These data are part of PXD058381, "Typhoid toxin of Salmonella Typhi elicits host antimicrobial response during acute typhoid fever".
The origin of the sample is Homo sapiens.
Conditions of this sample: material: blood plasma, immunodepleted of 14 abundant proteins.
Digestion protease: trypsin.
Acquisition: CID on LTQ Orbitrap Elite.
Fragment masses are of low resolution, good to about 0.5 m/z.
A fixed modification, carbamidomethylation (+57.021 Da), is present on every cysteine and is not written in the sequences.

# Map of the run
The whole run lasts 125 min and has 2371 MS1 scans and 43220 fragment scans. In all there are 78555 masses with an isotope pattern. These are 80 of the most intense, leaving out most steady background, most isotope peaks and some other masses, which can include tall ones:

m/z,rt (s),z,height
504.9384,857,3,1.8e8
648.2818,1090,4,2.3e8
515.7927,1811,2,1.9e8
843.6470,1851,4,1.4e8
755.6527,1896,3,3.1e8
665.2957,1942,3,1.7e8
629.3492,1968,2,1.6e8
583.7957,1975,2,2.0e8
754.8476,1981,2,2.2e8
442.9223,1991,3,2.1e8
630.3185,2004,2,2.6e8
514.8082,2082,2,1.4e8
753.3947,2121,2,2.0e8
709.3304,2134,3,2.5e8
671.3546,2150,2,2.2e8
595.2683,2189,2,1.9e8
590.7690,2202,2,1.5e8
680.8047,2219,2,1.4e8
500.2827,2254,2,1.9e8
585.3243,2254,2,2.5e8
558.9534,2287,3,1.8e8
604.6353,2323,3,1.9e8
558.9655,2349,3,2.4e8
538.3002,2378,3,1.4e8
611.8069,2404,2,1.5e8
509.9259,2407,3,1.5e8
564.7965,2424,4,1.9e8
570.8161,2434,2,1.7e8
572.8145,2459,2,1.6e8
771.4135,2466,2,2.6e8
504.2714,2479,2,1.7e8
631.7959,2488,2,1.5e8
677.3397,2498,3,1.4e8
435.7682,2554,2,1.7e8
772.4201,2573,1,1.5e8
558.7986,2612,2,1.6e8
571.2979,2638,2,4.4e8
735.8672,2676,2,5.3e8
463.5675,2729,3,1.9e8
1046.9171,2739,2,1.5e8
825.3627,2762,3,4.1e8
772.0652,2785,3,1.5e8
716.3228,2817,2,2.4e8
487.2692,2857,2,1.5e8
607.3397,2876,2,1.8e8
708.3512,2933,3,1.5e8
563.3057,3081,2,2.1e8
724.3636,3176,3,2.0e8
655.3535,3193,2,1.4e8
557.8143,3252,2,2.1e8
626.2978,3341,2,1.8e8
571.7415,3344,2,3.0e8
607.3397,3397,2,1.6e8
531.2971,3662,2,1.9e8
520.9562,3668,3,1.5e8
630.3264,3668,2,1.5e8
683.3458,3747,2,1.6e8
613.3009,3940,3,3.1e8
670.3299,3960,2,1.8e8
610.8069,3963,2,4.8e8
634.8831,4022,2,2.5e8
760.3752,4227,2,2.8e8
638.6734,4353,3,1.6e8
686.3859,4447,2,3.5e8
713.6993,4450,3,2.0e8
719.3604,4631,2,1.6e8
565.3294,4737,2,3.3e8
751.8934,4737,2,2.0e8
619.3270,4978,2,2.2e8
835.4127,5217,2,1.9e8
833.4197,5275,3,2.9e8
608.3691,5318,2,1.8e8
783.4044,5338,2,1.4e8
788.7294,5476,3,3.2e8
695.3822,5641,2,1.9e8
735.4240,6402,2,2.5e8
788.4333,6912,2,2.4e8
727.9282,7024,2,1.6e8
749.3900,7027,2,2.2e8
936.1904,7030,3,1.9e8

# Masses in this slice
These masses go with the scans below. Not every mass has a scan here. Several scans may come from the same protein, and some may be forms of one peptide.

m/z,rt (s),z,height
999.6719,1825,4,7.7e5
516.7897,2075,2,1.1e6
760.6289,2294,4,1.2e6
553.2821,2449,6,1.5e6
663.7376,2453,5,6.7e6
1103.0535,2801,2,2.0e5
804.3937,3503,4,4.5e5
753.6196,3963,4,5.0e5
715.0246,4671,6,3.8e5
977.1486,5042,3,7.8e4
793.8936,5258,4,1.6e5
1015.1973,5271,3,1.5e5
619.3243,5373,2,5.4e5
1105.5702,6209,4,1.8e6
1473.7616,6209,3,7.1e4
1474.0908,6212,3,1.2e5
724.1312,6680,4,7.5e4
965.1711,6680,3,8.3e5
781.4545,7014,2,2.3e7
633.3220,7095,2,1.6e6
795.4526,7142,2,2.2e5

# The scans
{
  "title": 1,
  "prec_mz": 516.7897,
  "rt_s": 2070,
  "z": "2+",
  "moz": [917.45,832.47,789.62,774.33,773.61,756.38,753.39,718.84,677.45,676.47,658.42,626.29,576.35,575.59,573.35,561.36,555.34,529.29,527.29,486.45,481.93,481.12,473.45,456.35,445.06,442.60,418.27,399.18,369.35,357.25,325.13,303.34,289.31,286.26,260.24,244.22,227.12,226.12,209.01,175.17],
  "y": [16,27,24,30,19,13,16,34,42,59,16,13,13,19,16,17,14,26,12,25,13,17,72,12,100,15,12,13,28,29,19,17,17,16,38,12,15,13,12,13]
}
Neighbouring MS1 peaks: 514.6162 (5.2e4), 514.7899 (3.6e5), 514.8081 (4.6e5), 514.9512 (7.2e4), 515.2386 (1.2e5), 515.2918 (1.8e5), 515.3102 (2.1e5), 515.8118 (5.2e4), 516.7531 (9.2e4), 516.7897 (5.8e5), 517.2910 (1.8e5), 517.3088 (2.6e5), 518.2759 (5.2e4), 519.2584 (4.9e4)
Leading candidate: DKLFGPDLK, 99%
From: Alpha-2-antiplasmin (SERPINF2, P08697)
Peak assignments: b2-H2O at 226.12, b2-NH3 at 227.12, b2 at 244.22, y2 at 260.24, b3 at 357.25, b4-H2O at 486.45, y5 at 529.29, b5 at 561.36, b6 at 658.42, y6 at 676.47, b7-NH3 at 756.38, b7 at 773.61, y7 at 789.62, y8 at 917.45

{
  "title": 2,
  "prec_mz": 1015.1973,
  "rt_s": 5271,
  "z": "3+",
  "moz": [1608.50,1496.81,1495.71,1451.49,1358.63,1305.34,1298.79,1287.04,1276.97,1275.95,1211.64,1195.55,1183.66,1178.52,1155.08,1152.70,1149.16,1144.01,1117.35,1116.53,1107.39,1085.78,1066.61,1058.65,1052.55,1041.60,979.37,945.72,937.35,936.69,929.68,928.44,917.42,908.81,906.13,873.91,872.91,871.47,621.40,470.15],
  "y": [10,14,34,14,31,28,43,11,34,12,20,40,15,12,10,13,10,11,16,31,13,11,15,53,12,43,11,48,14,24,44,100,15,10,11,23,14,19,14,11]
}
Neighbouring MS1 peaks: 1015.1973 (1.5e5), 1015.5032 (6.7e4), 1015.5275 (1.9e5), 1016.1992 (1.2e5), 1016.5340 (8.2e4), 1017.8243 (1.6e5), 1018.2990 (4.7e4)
Leading candidate: AWAYYSAVNPEKDIHSGLIGPLLICQK, 99%
From: Coagulation factor V (F5, P12259)
Peak assignments: y7 at 871.47, b15²⁺ at 873.91, y24³⁺ at 906.13, b16²⁺ at 917.42, y8 at 928.44, b17-H2O²⁺ at 936.69, b17²⁺ at 945.72, y9 at 1041.60, b19²⁺ at 1058.65, y19²⁺ at 1066.61, y20²⁺ at 1116.53, y22²⁺ at 1195.55, y11 at 1211.64, y23²⁺ at 1276.97, y12 at 1298.79, b24²⁺ at 1305.34, y24²⁺ at 1358.63, b13 at 1495.71, b13 M+1 at 1496.81

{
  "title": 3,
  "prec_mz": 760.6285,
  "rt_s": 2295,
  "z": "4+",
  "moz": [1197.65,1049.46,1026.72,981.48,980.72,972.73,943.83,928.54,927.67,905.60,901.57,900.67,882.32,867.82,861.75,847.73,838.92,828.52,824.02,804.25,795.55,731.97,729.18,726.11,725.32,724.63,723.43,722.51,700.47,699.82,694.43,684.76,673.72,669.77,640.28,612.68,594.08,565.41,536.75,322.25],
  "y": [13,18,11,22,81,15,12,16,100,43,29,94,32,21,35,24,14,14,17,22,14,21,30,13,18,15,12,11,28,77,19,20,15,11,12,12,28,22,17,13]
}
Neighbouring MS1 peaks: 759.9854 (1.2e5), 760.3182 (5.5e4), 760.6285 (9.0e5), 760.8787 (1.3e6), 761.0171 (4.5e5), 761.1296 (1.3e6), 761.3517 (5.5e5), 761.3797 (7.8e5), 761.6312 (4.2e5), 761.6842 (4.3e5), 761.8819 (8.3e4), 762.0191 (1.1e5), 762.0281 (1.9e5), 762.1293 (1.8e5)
Leading candidate: KGHVLFRPTVSQQQSCPTCSTSLLNGH, 90%
From: Inter-alpha-trypsin inhibitor heavy chain H1 (ITIH1, P19827)
Peak assignments: y11²⁺ at 594.08, y6 at 640.28, y7-H2O at 723.43, b14²⁺ at 804.25, y8 at 828.52, b15²⁺ at 847.73, y16-H2O²⁺ or y24-H2O³⁺ at 900.67, b24³⁺ at 905.60, b16²⁺ at 927.67, b18²⁺ at 1026.72

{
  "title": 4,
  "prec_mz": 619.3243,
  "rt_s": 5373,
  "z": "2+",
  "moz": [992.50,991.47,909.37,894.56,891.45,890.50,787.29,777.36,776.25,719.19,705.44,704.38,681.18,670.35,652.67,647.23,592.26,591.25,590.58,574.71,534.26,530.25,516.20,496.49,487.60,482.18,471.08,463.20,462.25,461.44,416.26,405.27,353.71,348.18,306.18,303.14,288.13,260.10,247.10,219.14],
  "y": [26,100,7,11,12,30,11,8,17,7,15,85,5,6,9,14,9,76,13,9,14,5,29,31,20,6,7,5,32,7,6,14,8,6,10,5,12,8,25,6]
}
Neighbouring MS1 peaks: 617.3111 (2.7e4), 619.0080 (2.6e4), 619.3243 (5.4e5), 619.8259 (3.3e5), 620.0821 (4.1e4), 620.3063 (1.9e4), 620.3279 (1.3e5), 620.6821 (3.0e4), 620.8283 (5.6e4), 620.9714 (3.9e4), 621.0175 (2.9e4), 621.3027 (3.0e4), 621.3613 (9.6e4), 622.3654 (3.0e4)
Leading candidate: FVTWIEGVMR, 99%
From: Plasminogen (PLG, P00747)
Peak assignments: a2 at 219.14, b2 at 247.10, y2-H2O at 288.13, y2 at 306.18, b3 at 348.18, y3 at 405.27, y4 at 462.25, y4 M+1 at 463.20, y8²⁺ at 496.49, b4-H2O at 516.20, b4 at 534.26, y5 at 591.25, y5 M+1 at 592.26, b5 at 647.23, y6 at 704.38, y6 M+1 at 705.44, b6 at 776.25, b6 M+1 at 777.36, y7 at 890.50, y7 M+1 at 891.45, y8 at 991.47, y8 M+1 at 992.50

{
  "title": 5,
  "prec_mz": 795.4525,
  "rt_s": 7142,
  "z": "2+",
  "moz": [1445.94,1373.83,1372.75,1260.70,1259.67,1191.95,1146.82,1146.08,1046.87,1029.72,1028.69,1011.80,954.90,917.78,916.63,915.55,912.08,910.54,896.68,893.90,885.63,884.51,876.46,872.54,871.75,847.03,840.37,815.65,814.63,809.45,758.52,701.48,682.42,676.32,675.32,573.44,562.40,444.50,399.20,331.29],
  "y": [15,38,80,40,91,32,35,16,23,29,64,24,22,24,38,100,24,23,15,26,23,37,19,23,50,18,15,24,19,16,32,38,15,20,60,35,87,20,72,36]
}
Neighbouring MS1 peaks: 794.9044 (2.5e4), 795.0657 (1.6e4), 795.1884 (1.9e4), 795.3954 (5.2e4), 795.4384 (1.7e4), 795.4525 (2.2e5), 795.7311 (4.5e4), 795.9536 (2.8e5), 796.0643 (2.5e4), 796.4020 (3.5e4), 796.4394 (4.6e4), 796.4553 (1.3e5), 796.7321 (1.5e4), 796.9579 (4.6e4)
Leading candidate: (+27.99)-LWAYLTIQELLAK, 90%
From: Inter-alpha-trypsin inhibitor heavy chain H1 (ITIH1, P19827)
Peak assignments: y3 at 331.29, b3 at 399.20, y4 at 444.50, b4 at 562.40, y5 at 573.44, b5 at 675.32, b5 M+1 at 676.32, y6 at 701.48, b6-H2O at 758.52, y7 at 814.63, y8 at 915.55, y8 M+1 at 916.63, y9-NH3 at 1011.80, y9 at 1028.69, y9 M+1 at 1029.72, b9 at 1146.82, y10 at 1191.95, b10 at 1259.67, b10 M+1 at 1260.70, b11 at 1372.75, b11 M+1 at 1373.83

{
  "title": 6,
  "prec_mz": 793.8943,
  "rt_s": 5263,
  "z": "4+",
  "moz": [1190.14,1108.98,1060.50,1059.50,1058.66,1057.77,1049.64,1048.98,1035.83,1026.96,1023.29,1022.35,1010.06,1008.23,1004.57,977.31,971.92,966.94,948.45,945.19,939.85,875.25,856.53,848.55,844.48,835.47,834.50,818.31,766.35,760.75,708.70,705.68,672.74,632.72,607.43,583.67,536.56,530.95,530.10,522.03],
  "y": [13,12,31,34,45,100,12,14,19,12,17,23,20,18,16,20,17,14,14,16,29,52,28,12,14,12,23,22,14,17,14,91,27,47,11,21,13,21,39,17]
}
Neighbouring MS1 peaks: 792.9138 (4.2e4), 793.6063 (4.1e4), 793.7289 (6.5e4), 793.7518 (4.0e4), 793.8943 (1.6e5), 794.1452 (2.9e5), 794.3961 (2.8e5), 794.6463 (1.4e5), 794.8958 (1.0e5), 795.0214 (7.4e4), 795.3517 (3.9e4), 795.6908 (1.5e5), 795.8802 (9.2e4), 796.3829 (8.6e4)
Leading candidate: DKICDLLVANNHFAHFFAPQNLTNMNK, 90%
From: Inter-alpha-trypsin inhibitor heavy chain H1 (ITIH1, P19827)
Peak assignments: y5 at 607.43, b16³⁺ at 632.72, b18³⁺ at 705.68, y7 at 834.50, y7 M+1 at 835.47, b15²⁺ at 875.25, b16²⁺ at 948.45, b17²⁺ at 1022.35, b18²⁺ at 1057.77, y19²⁺ at 1108.98

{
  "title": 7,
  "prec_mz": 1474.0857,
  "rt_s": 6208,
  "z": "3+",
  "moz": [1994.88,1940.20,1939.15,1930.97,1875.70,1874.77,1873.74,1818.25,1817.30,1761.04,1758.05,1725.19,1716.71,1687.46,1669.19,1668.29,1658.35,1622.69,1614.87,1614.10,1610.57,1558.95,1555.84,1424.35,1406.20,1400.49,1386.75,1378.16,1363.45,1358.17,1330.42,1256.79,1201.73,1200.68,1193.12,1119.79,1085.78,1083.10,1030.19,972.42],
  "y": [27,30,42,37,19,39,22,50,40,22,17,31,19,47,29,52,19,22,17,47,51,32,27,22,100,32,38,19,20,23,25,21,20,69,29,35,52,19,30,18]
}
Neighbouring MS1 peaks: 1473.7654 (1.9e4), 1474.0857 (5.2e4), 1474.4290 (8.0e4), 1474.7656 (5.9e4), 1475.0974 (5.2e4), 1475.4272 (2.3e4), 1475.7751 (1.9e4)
Leading candidate: GFPIKEDFLEQSEQLFGAKPVSLTGKQ(+0.98)EDDLANINQWVK, 70%
From: Alpha-2-antiplasmin (SERPINF2, P08697), if the peptide is right
Peak assignments: y8 at 972.42, b19²⁺ at 1083.10, y9 at 1085.78, y21²⁺ at 1193.12, y10 at 1200.68, y10 M+1 at 1201.73, y23²⁺ at 1256.79, y25²⁺ at 1386.75, y37³⁺ at 1406.20, b26²⁺ at 1424.35, y13-H2O at 1555.84, y28²⁺ at 1558.95, b29²⁺ at 1610.57, y29²⁺ at 1622.69, b30²⁺ at 1668.29, y30²⁺ at 1687.46, b31²⁺ at 1725.19, b33²⁺ or y32²⁺ at 1817.30, b34²⁺ at 1873.74, y33²⁺ at 1874.77, b35²⁺ at 1930.97

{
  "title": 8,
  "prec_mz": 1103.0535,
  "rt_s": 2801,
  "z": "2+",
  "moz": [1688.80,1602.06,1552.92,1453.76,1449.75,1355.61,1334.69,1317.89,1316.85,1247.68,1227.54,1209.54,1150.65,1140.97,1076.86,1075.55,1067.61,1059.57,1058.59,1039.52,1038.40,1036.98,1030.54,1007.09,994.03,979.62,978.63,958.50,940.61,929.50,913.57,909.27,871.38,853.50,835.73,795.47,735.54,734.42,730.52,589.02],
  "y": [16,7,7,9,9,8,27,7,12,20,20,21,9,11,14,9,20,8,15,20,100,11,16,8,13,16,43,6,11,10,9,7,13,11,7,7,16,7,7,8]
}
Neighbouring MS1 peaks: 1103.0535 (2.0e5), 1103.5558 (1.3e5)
Leading candidate: ELKEQQDSPGN(+0.98)KDFLQSLK, 98%
From: Alpha-2-antiplasmin (SERPINF2, P08697)
Peak assignments: y6 at 735.54, b7-H2O or y15²⁺ at 853.50, b7 at 871.38, b8 at 958.50, y8 at 978.63, y8 M+1 at 979.62, y18²⁺ or b9-NH3 at 1038.40, y9-H2O at 1075.55, y10 at 1150.65, b11-H2O at 1209.54, b11 at 1227.54, y11 at 1247.68, y12 at 1334.69, b12 at 1355.61, y13 at 1449.75, b13-NH3 at 1453.76, y15-NH3 at 1688.80

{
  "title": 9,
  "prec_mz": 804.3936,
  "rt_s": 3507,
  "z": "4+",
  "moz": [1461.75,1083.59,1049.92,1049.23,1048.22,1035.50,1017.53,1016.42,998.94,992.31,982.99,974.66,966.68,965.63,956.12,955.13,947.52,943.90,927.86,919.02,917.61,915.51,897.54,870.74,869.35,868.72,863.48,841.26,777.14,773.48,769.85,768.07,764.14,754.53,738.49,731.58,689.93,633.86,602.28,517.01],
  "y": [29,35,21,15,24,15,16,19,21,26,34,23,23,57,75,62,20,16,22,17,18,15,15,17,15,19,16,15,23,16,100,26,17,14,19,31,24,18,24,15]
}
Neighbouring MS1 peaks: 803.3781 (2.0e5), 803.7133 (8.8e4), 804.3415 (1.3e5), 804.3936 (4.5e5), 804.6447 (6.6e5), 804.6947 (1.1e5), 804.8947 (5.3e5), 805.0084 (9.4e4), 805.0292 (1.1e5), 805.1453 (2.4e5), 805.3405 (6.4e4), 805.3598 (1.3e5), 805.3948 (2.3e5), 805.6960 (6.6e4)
Leading candidate: (+27.99)-GHVLFRPTVSQQQSCPTCSTSLLNGHFK, 35%
From: Inter-alpha-trypsin inhibitor heavy chain H1 (ITIH1, P19827), if the peptide is right
Peak assignments: y5 at 602.28, b12²⁺ at 689.93, y13²⁺ at 731.58, b6 at 738.49, y8-H2O at 897.54, y8 at 915.51, y16²⁺ at 919.02, y25³⁺ at 965.63, y17²⁺ at 982.99, y9 at 1016.42, b9 at 1035.50, y13 at 1461.75

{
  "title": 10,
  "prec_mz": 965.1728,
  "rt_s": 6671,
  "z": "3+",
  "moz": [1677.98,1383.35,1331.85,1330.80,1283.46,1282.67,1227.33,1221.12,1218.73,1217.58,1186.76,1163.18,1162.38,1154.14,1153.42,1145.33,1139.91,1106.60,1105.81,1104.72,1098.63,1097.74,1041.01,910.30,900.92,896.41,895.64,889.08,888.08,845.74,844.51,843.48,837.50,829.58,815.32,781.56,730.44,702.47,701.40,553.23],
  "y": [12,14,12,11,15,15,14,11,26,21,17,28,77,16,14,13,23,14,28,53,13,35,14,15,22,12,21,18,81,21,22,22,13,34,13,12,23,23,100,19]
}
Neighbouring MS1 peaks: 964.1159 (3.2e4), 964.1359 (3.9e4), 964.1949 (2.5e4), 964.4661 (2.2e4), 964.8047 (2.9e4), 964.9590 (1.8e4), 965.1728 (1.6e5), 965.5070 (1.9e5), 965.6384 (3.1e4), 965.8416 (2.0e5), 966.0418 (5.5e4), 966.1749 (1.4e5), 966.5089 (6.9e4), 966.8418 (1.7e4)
Leading candidate: (+27.99)-GFPIKEDFLEQSEQLFGAKPVSLTGK, 85%
From: Alpha-2-antiplasmin (SERPINF2, P08697)
Peak assignments: b5-H2O or y11²⁺ at 553.23, y7 at 701.40, y7 M+1 at 702.47, y15²⁺ at 781.56, b7 at 815.32, y8 at 829.58, y24³⁺ at 888.08, b15²⁺ at 895.64, y17²⁺ at 910.30, y20²⁺ at 1097.74, y11 at 1104.72, y11 M+1 at 1105.81, y21²⁺ at 1162.38, y23²⁺ at 1282.67

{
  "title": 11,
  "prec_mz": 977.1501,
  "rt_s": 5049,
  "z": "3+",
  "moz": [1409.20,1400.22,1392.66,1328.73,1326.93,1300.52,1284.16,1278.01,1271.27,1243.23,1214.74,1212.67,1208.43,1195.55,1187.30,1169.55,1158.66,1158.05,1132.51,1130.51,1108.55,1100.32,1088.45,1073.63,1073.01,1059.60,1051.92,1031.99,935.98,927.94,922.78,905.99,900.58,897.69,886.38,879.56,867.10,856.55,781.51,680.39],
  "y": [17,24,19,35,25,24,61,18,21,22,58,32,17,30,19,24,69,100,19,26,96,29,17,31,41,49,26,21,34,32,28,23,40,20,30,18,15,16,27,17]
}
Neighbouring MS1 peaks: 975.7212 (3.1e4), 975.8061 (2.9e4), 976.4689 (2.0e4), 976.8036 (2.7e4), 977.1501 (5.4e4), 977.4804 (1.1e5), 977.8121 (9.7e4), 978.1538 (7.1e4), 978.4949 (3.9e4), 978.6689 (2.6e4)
Compared with scan 6, the neutral mass is about 243.12 Da lighter. The peaks in common include that scan's y19²⁺. Moved by the same mass, divided by the ion's charge: that scan's b17²⁺ to 900.58 (b15²⁺ here), b18²⁺ to 935.98 (b16²⁺ here).
Leading candidate: ICDLLVANNHFAHFFAPQNLTNMNK, 99%
From: Inter-alpha-trypsin inhibitor heavy chain H1 (ITIH1, P19827)
Peak assignments: y13²⁺ at 781.51, y23³⁺ at 886.38, b15²⁺ at 900.58, b16²⁺ at 935.98, y9 at 1059.60, y18²⁺ at 1073.01, y19²⁺ at 1108.55, y10 at 1130.51, b10-H2O at 1132.51, y20²⁺ at 1158.05, b21²⁺ at 1212.67, y21²⁺ at 1214.74, y22²⁺ at 1271.27, y23²⁺ at 1328.73, b24²⁺ at 1392.66

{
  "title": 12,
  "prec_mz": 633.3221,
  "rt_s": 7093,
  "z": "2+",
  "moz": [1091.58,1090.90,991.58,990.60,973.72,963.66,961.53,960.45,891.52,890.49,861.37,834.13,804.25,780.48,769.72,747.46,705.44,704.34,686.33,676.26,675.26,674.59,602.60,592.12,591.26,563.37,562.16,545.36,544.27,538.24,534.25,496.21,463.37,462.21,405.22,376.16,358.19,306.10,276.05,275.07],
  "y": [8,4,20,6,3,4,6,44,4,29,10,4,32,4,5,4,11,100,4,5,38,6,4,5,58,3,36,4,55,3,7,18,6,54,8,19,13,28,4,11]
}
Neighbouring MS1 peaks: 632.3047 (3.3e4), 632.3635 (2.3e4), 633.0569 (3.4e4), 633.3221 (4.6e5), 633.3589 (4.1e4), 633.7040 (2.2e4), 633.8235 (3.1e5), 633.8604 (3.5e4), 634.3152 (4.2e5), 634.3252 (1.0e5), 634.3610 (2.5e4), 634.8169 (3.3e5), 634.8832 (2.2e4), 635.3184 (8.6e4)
Against scan 4, this peptide measures about 28.00 Da heavier. The peaks in common include that scan's y2, y3, y4, y5, y6, y7, y8 and y8²⁺. Shifted by that mass: scan 4's b2 to 275.07, b3 to 376.16, b4 to 562.16, b5 to 675.26, b6 to 804.25.
Leading candidate: (+27.99)-FVTWIEGVMR, 90%
From: Plasminogen (PLG, P00747)
Peak assignments: b2 at 275.07, y2 at 306.10, b3-H2O at 358.19, b3 at 376.16, y3 at 405.22, y4 at 462.21, y4 M+1 at 463.37, y8²⁺ at 496.21, a4 at 534.25, b4-H2O at 544.27, b4-H2O M+1 at 545.36, b4 at 562.16, y5 at 591.26, y5 M+1 at 592.12, b5 at 675.26, b5 M+1 at 676.26, y6-H2O at 686.33, y6 at 704.34, y6 M+1 at 705.44, b6 at 804.25, b7 at 861.37, y7 at 890.49, y7 M+1 at 891.52, b8 at 960.45, b8 M+1 at 961.53, y8 at 991.58, b9 at 1091.58

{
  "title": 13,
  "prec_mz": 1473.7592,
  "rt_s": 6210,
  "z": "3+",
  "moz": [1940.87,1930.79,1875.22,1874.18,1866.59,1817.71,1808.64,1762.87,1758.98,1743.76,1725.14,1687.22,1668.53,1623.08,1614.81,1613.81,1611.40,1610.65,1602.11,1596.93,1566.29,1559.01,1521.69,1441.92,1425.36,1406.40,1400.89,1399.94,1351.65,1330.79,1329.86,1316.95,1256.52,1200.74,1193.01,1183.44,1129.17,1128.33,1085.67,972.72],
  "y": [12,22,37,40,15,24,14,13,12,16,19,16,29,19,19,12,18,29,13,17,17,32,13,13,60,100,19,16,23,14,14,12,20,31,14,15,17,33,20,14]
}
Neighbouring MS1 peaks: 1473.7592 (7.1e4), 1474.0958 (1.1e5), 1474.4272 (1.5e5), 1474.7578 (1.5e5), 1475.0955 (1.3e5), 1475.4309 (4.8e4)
Leading candidate: GFPIKEDFLEQSEQLFGAKPVSLTGKQEDDLANINQWVK, 90%
From: Alpha-2-antiplasmin (SERPINF2, P08697)
Peak assignments: y8 at 972.72, y9 at 1085.67, y20²⁺ at 1128.33, y10 at 1200.74, y23²⁺ at 1256.52, y24²⁺ at 1329.86, b38³⁺ at 1425.36, b29²⁺ at 1610.65, y30²⁺ at 1687.22, b15-H2O or y31²⁺ at 1743.76, b35²⁺ at 1930.79

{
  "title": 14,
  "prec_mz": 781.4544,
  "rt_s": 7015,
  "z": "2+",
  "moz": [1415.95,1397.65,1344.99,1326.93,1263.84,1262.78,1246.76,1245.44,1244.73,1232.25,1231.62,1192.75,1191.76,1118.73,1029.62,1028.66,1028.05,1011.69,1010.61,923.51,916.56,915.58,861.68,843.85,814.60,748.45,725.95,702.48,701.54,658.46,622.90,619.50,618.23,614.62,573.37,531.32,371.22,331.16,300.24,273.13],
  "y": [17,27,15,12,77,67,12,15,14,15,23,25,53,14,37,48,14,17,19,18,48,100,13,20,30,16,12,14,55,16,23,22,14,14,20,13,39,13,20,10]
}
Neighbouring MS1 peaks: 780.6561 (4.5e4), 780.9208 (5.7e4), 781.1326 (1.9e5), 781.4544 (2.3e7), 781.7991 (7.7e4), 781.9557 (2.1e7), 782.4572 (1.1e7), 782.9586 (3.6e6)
Compared with scan 5, this peptide measures about 28.00 Da lighter. The peaks in common include that scan's y3, y5, y6, y7, y8, y9 and y10. Shifted by that mass: scan 5's b3 to 371.22, b9 to 1118.73, b10 to 1231.62.
Leading candidate: LWAYLTIQELLAK, 99%
From: Inter-alpha-trypsin inhibitor heavy chain H1 (ITIH1, P19827)
Peak assignments: b2 at 300.24, y3 at 331.16, b3 at 371.22, y5 at 573.37, a5 at 619.50, y11-H2O²⁺ at 622.90, y6 at 701.54, y6 M+1 at 702.48, b6 at 748.45, y7 at 814.60, b7 at 861.68, y8 at 915.58, y8 M+1 at 916.56, y9-H2O at 1010.61, y9 at 1028.66, y9 M+1 at 1029.62, b9 at 1118.73, y10 at 1191.76, y10 M+1 at 1192.75, b10 at 1231.62, y11-H2O at 1244.73, y11 at 1262.78, b12 at 1415.95

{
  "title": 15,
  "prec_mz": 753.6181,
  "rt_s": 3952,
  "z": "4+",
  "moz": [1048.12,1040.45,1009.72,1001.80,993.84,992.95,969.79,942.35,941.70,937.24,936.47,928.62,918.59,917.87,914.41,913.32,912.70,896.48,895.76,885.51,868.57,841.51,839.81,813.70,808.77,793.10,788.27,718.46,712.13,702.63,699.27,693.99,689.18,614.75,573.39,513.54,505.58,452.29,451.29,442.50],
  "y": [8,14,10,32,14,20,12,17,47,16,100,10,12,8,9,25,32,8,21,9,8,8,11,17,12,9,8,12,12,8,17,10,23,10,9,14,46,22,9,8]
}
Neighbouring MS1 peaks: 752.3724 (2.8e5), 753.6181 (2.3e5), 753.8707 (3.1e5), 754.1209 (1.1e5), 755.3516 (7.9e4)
Leading candidate: GM(+15.99)ADQDGLKPTIDKPSEDSPPLEMLGPR as its M+1 isotope, 65%
From: Inter-alpha-trypsin inhibitor heavy chain H1 (ITIH1, P19827), if the peptide is right
Peak assignments: y9²⁺ at 505.58, y5 at 573.39, y19³⁺ at 693.99, y8 or y25³⁺ at 912.70, y26³⁺ at 936.47, b19²⁺ at 1001.80, y9 at 1009.72

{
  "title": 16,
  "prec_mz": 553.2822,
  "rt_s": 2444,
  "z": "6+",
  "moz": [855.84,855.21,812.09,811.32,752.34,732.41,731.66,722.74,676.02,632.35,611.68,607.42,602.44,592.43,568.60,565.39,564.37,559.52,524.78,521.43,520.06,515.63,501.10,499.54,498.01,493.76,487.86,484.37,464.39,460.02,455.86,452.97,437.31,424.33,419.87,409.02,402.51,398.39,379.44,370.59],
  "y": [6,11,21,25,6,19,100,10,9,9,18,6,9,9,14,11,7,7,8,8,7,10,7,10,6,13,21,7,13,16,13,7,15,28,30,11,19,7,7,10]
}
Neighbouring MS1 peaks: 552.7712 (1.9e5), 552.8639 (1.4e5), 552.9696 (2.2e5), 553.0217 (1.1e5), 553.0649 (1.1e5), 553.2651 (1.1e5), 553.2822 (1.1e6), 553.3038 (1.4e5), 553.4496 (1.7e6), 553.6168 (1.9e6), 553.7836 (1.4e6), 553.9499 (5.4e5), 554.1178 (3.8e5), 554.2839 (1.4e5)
Leading candidate: KGHVLFRPTVSQQQSCPTCSTSLLNGHFK, 90%
From: Inter-alpha-trypsin inhibitor heavy chain H1 (ITIH1, P19827)
Peak assignments: b7²⁺ at 419.87, b10²⁺ at 568.60, y5 at 602.44, y11²⁺ at 632.35, b12²⁺ at 676.02, y13²⁺ at 731.66, y14²⁺ or y7-NH3 at 811.32, y15²⁺ at 855.21

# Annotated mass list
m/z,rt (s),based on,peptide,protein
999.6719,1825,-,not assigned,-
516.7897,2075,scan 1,DKLFGPDLK,SERPINF2
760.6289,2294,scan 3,KGHVLFRPTVSQQQSCPTCSTSLLNGH,ITIH1
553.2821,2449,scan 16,KGHVLFRPTVSQQQSCPTCSTSLLNGHFK,ITIH1
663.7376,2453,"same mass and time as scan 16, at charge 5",KGHVLFRPTVSQQQSCPTCSTSLLNGHFK,ITIH1
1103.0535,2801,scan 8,ELKEQQDSPGN(+0.98)KDFLQSLK,SERPINF2
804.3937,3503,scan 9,(+27.99)-GHVLFRPTVSQQQSCPTCSTSLLNGHFK (only a guess),"ITIH1, if the peptide is right"
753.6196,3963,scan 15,GM(+15.99)ADQDGLKPTIDKPSEDSPPLEMLGPR as its M+1 isotope (uncertain),"ITIH1, if the peptide is right"
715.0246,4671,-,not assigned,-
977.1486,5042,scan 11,ICDLLVANNHFAHFFAPQNLTNMNK,ITIH1
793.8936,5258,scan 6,DKICDLLVANNHFAHFFAPQNLTNMNK,ITIH1
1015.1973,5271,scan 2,AWAYYSAVNPEKDIHSGLIGPLLICQK,F5
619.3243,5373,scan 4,FVTWIEGVMR,PLG
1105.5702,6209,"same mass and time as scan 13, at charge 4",GFPIKEDFLEQSEQLFGAKPVSLTGKQEDDLANINQWVK,SERPINF2
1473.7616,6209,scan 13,GFPIKEDFLEQSEQLFGAKPVSLTGKQEDDLANINQWVK,SERPINF2
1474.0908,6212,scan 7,GFPIKEDFLEQSEQLFGAKPVSLTGKQ(+0.98)EDDLANINQWVK (uncertain),"SERPINF2, if the peptide is right"
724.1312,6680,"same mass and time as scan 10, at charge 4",(+27.99)-GFPIKEDFLEQSEQLFGAKPVSLTGK,SERPINF2
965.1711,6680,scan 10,(+27.99)-GFPIKEDFLEQSEQLFGAKPVSLTGK,SERPINF2
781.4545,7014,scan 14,LWAYLTIQELLAK,ITIH1
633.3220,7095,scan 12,(+27.99)-FVTWIEGVMR,PLG
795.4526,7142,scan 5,(+27.99)-LWAYLTIQELLAK,ITIH1

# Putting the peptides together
- Scans 1, 8, 10 and 13: 4 peptides of Alpha-2-antiplasmin (SERPINF2, P08697). These scans cover residues 171-209, 443-461 and 467-475 of its 491 residues. Scan 7 may belong here too.
- Scans 3, 5, 6, 11, 14 and 16: 5 peptides of Inter-alpha-trypsin inhibitor heavy chain H1 (ITIH1, P19827). These scans cover residues 229-257, 265-291 and 565-577 of its 911 residues. Scans 9 and 15 may belong here too.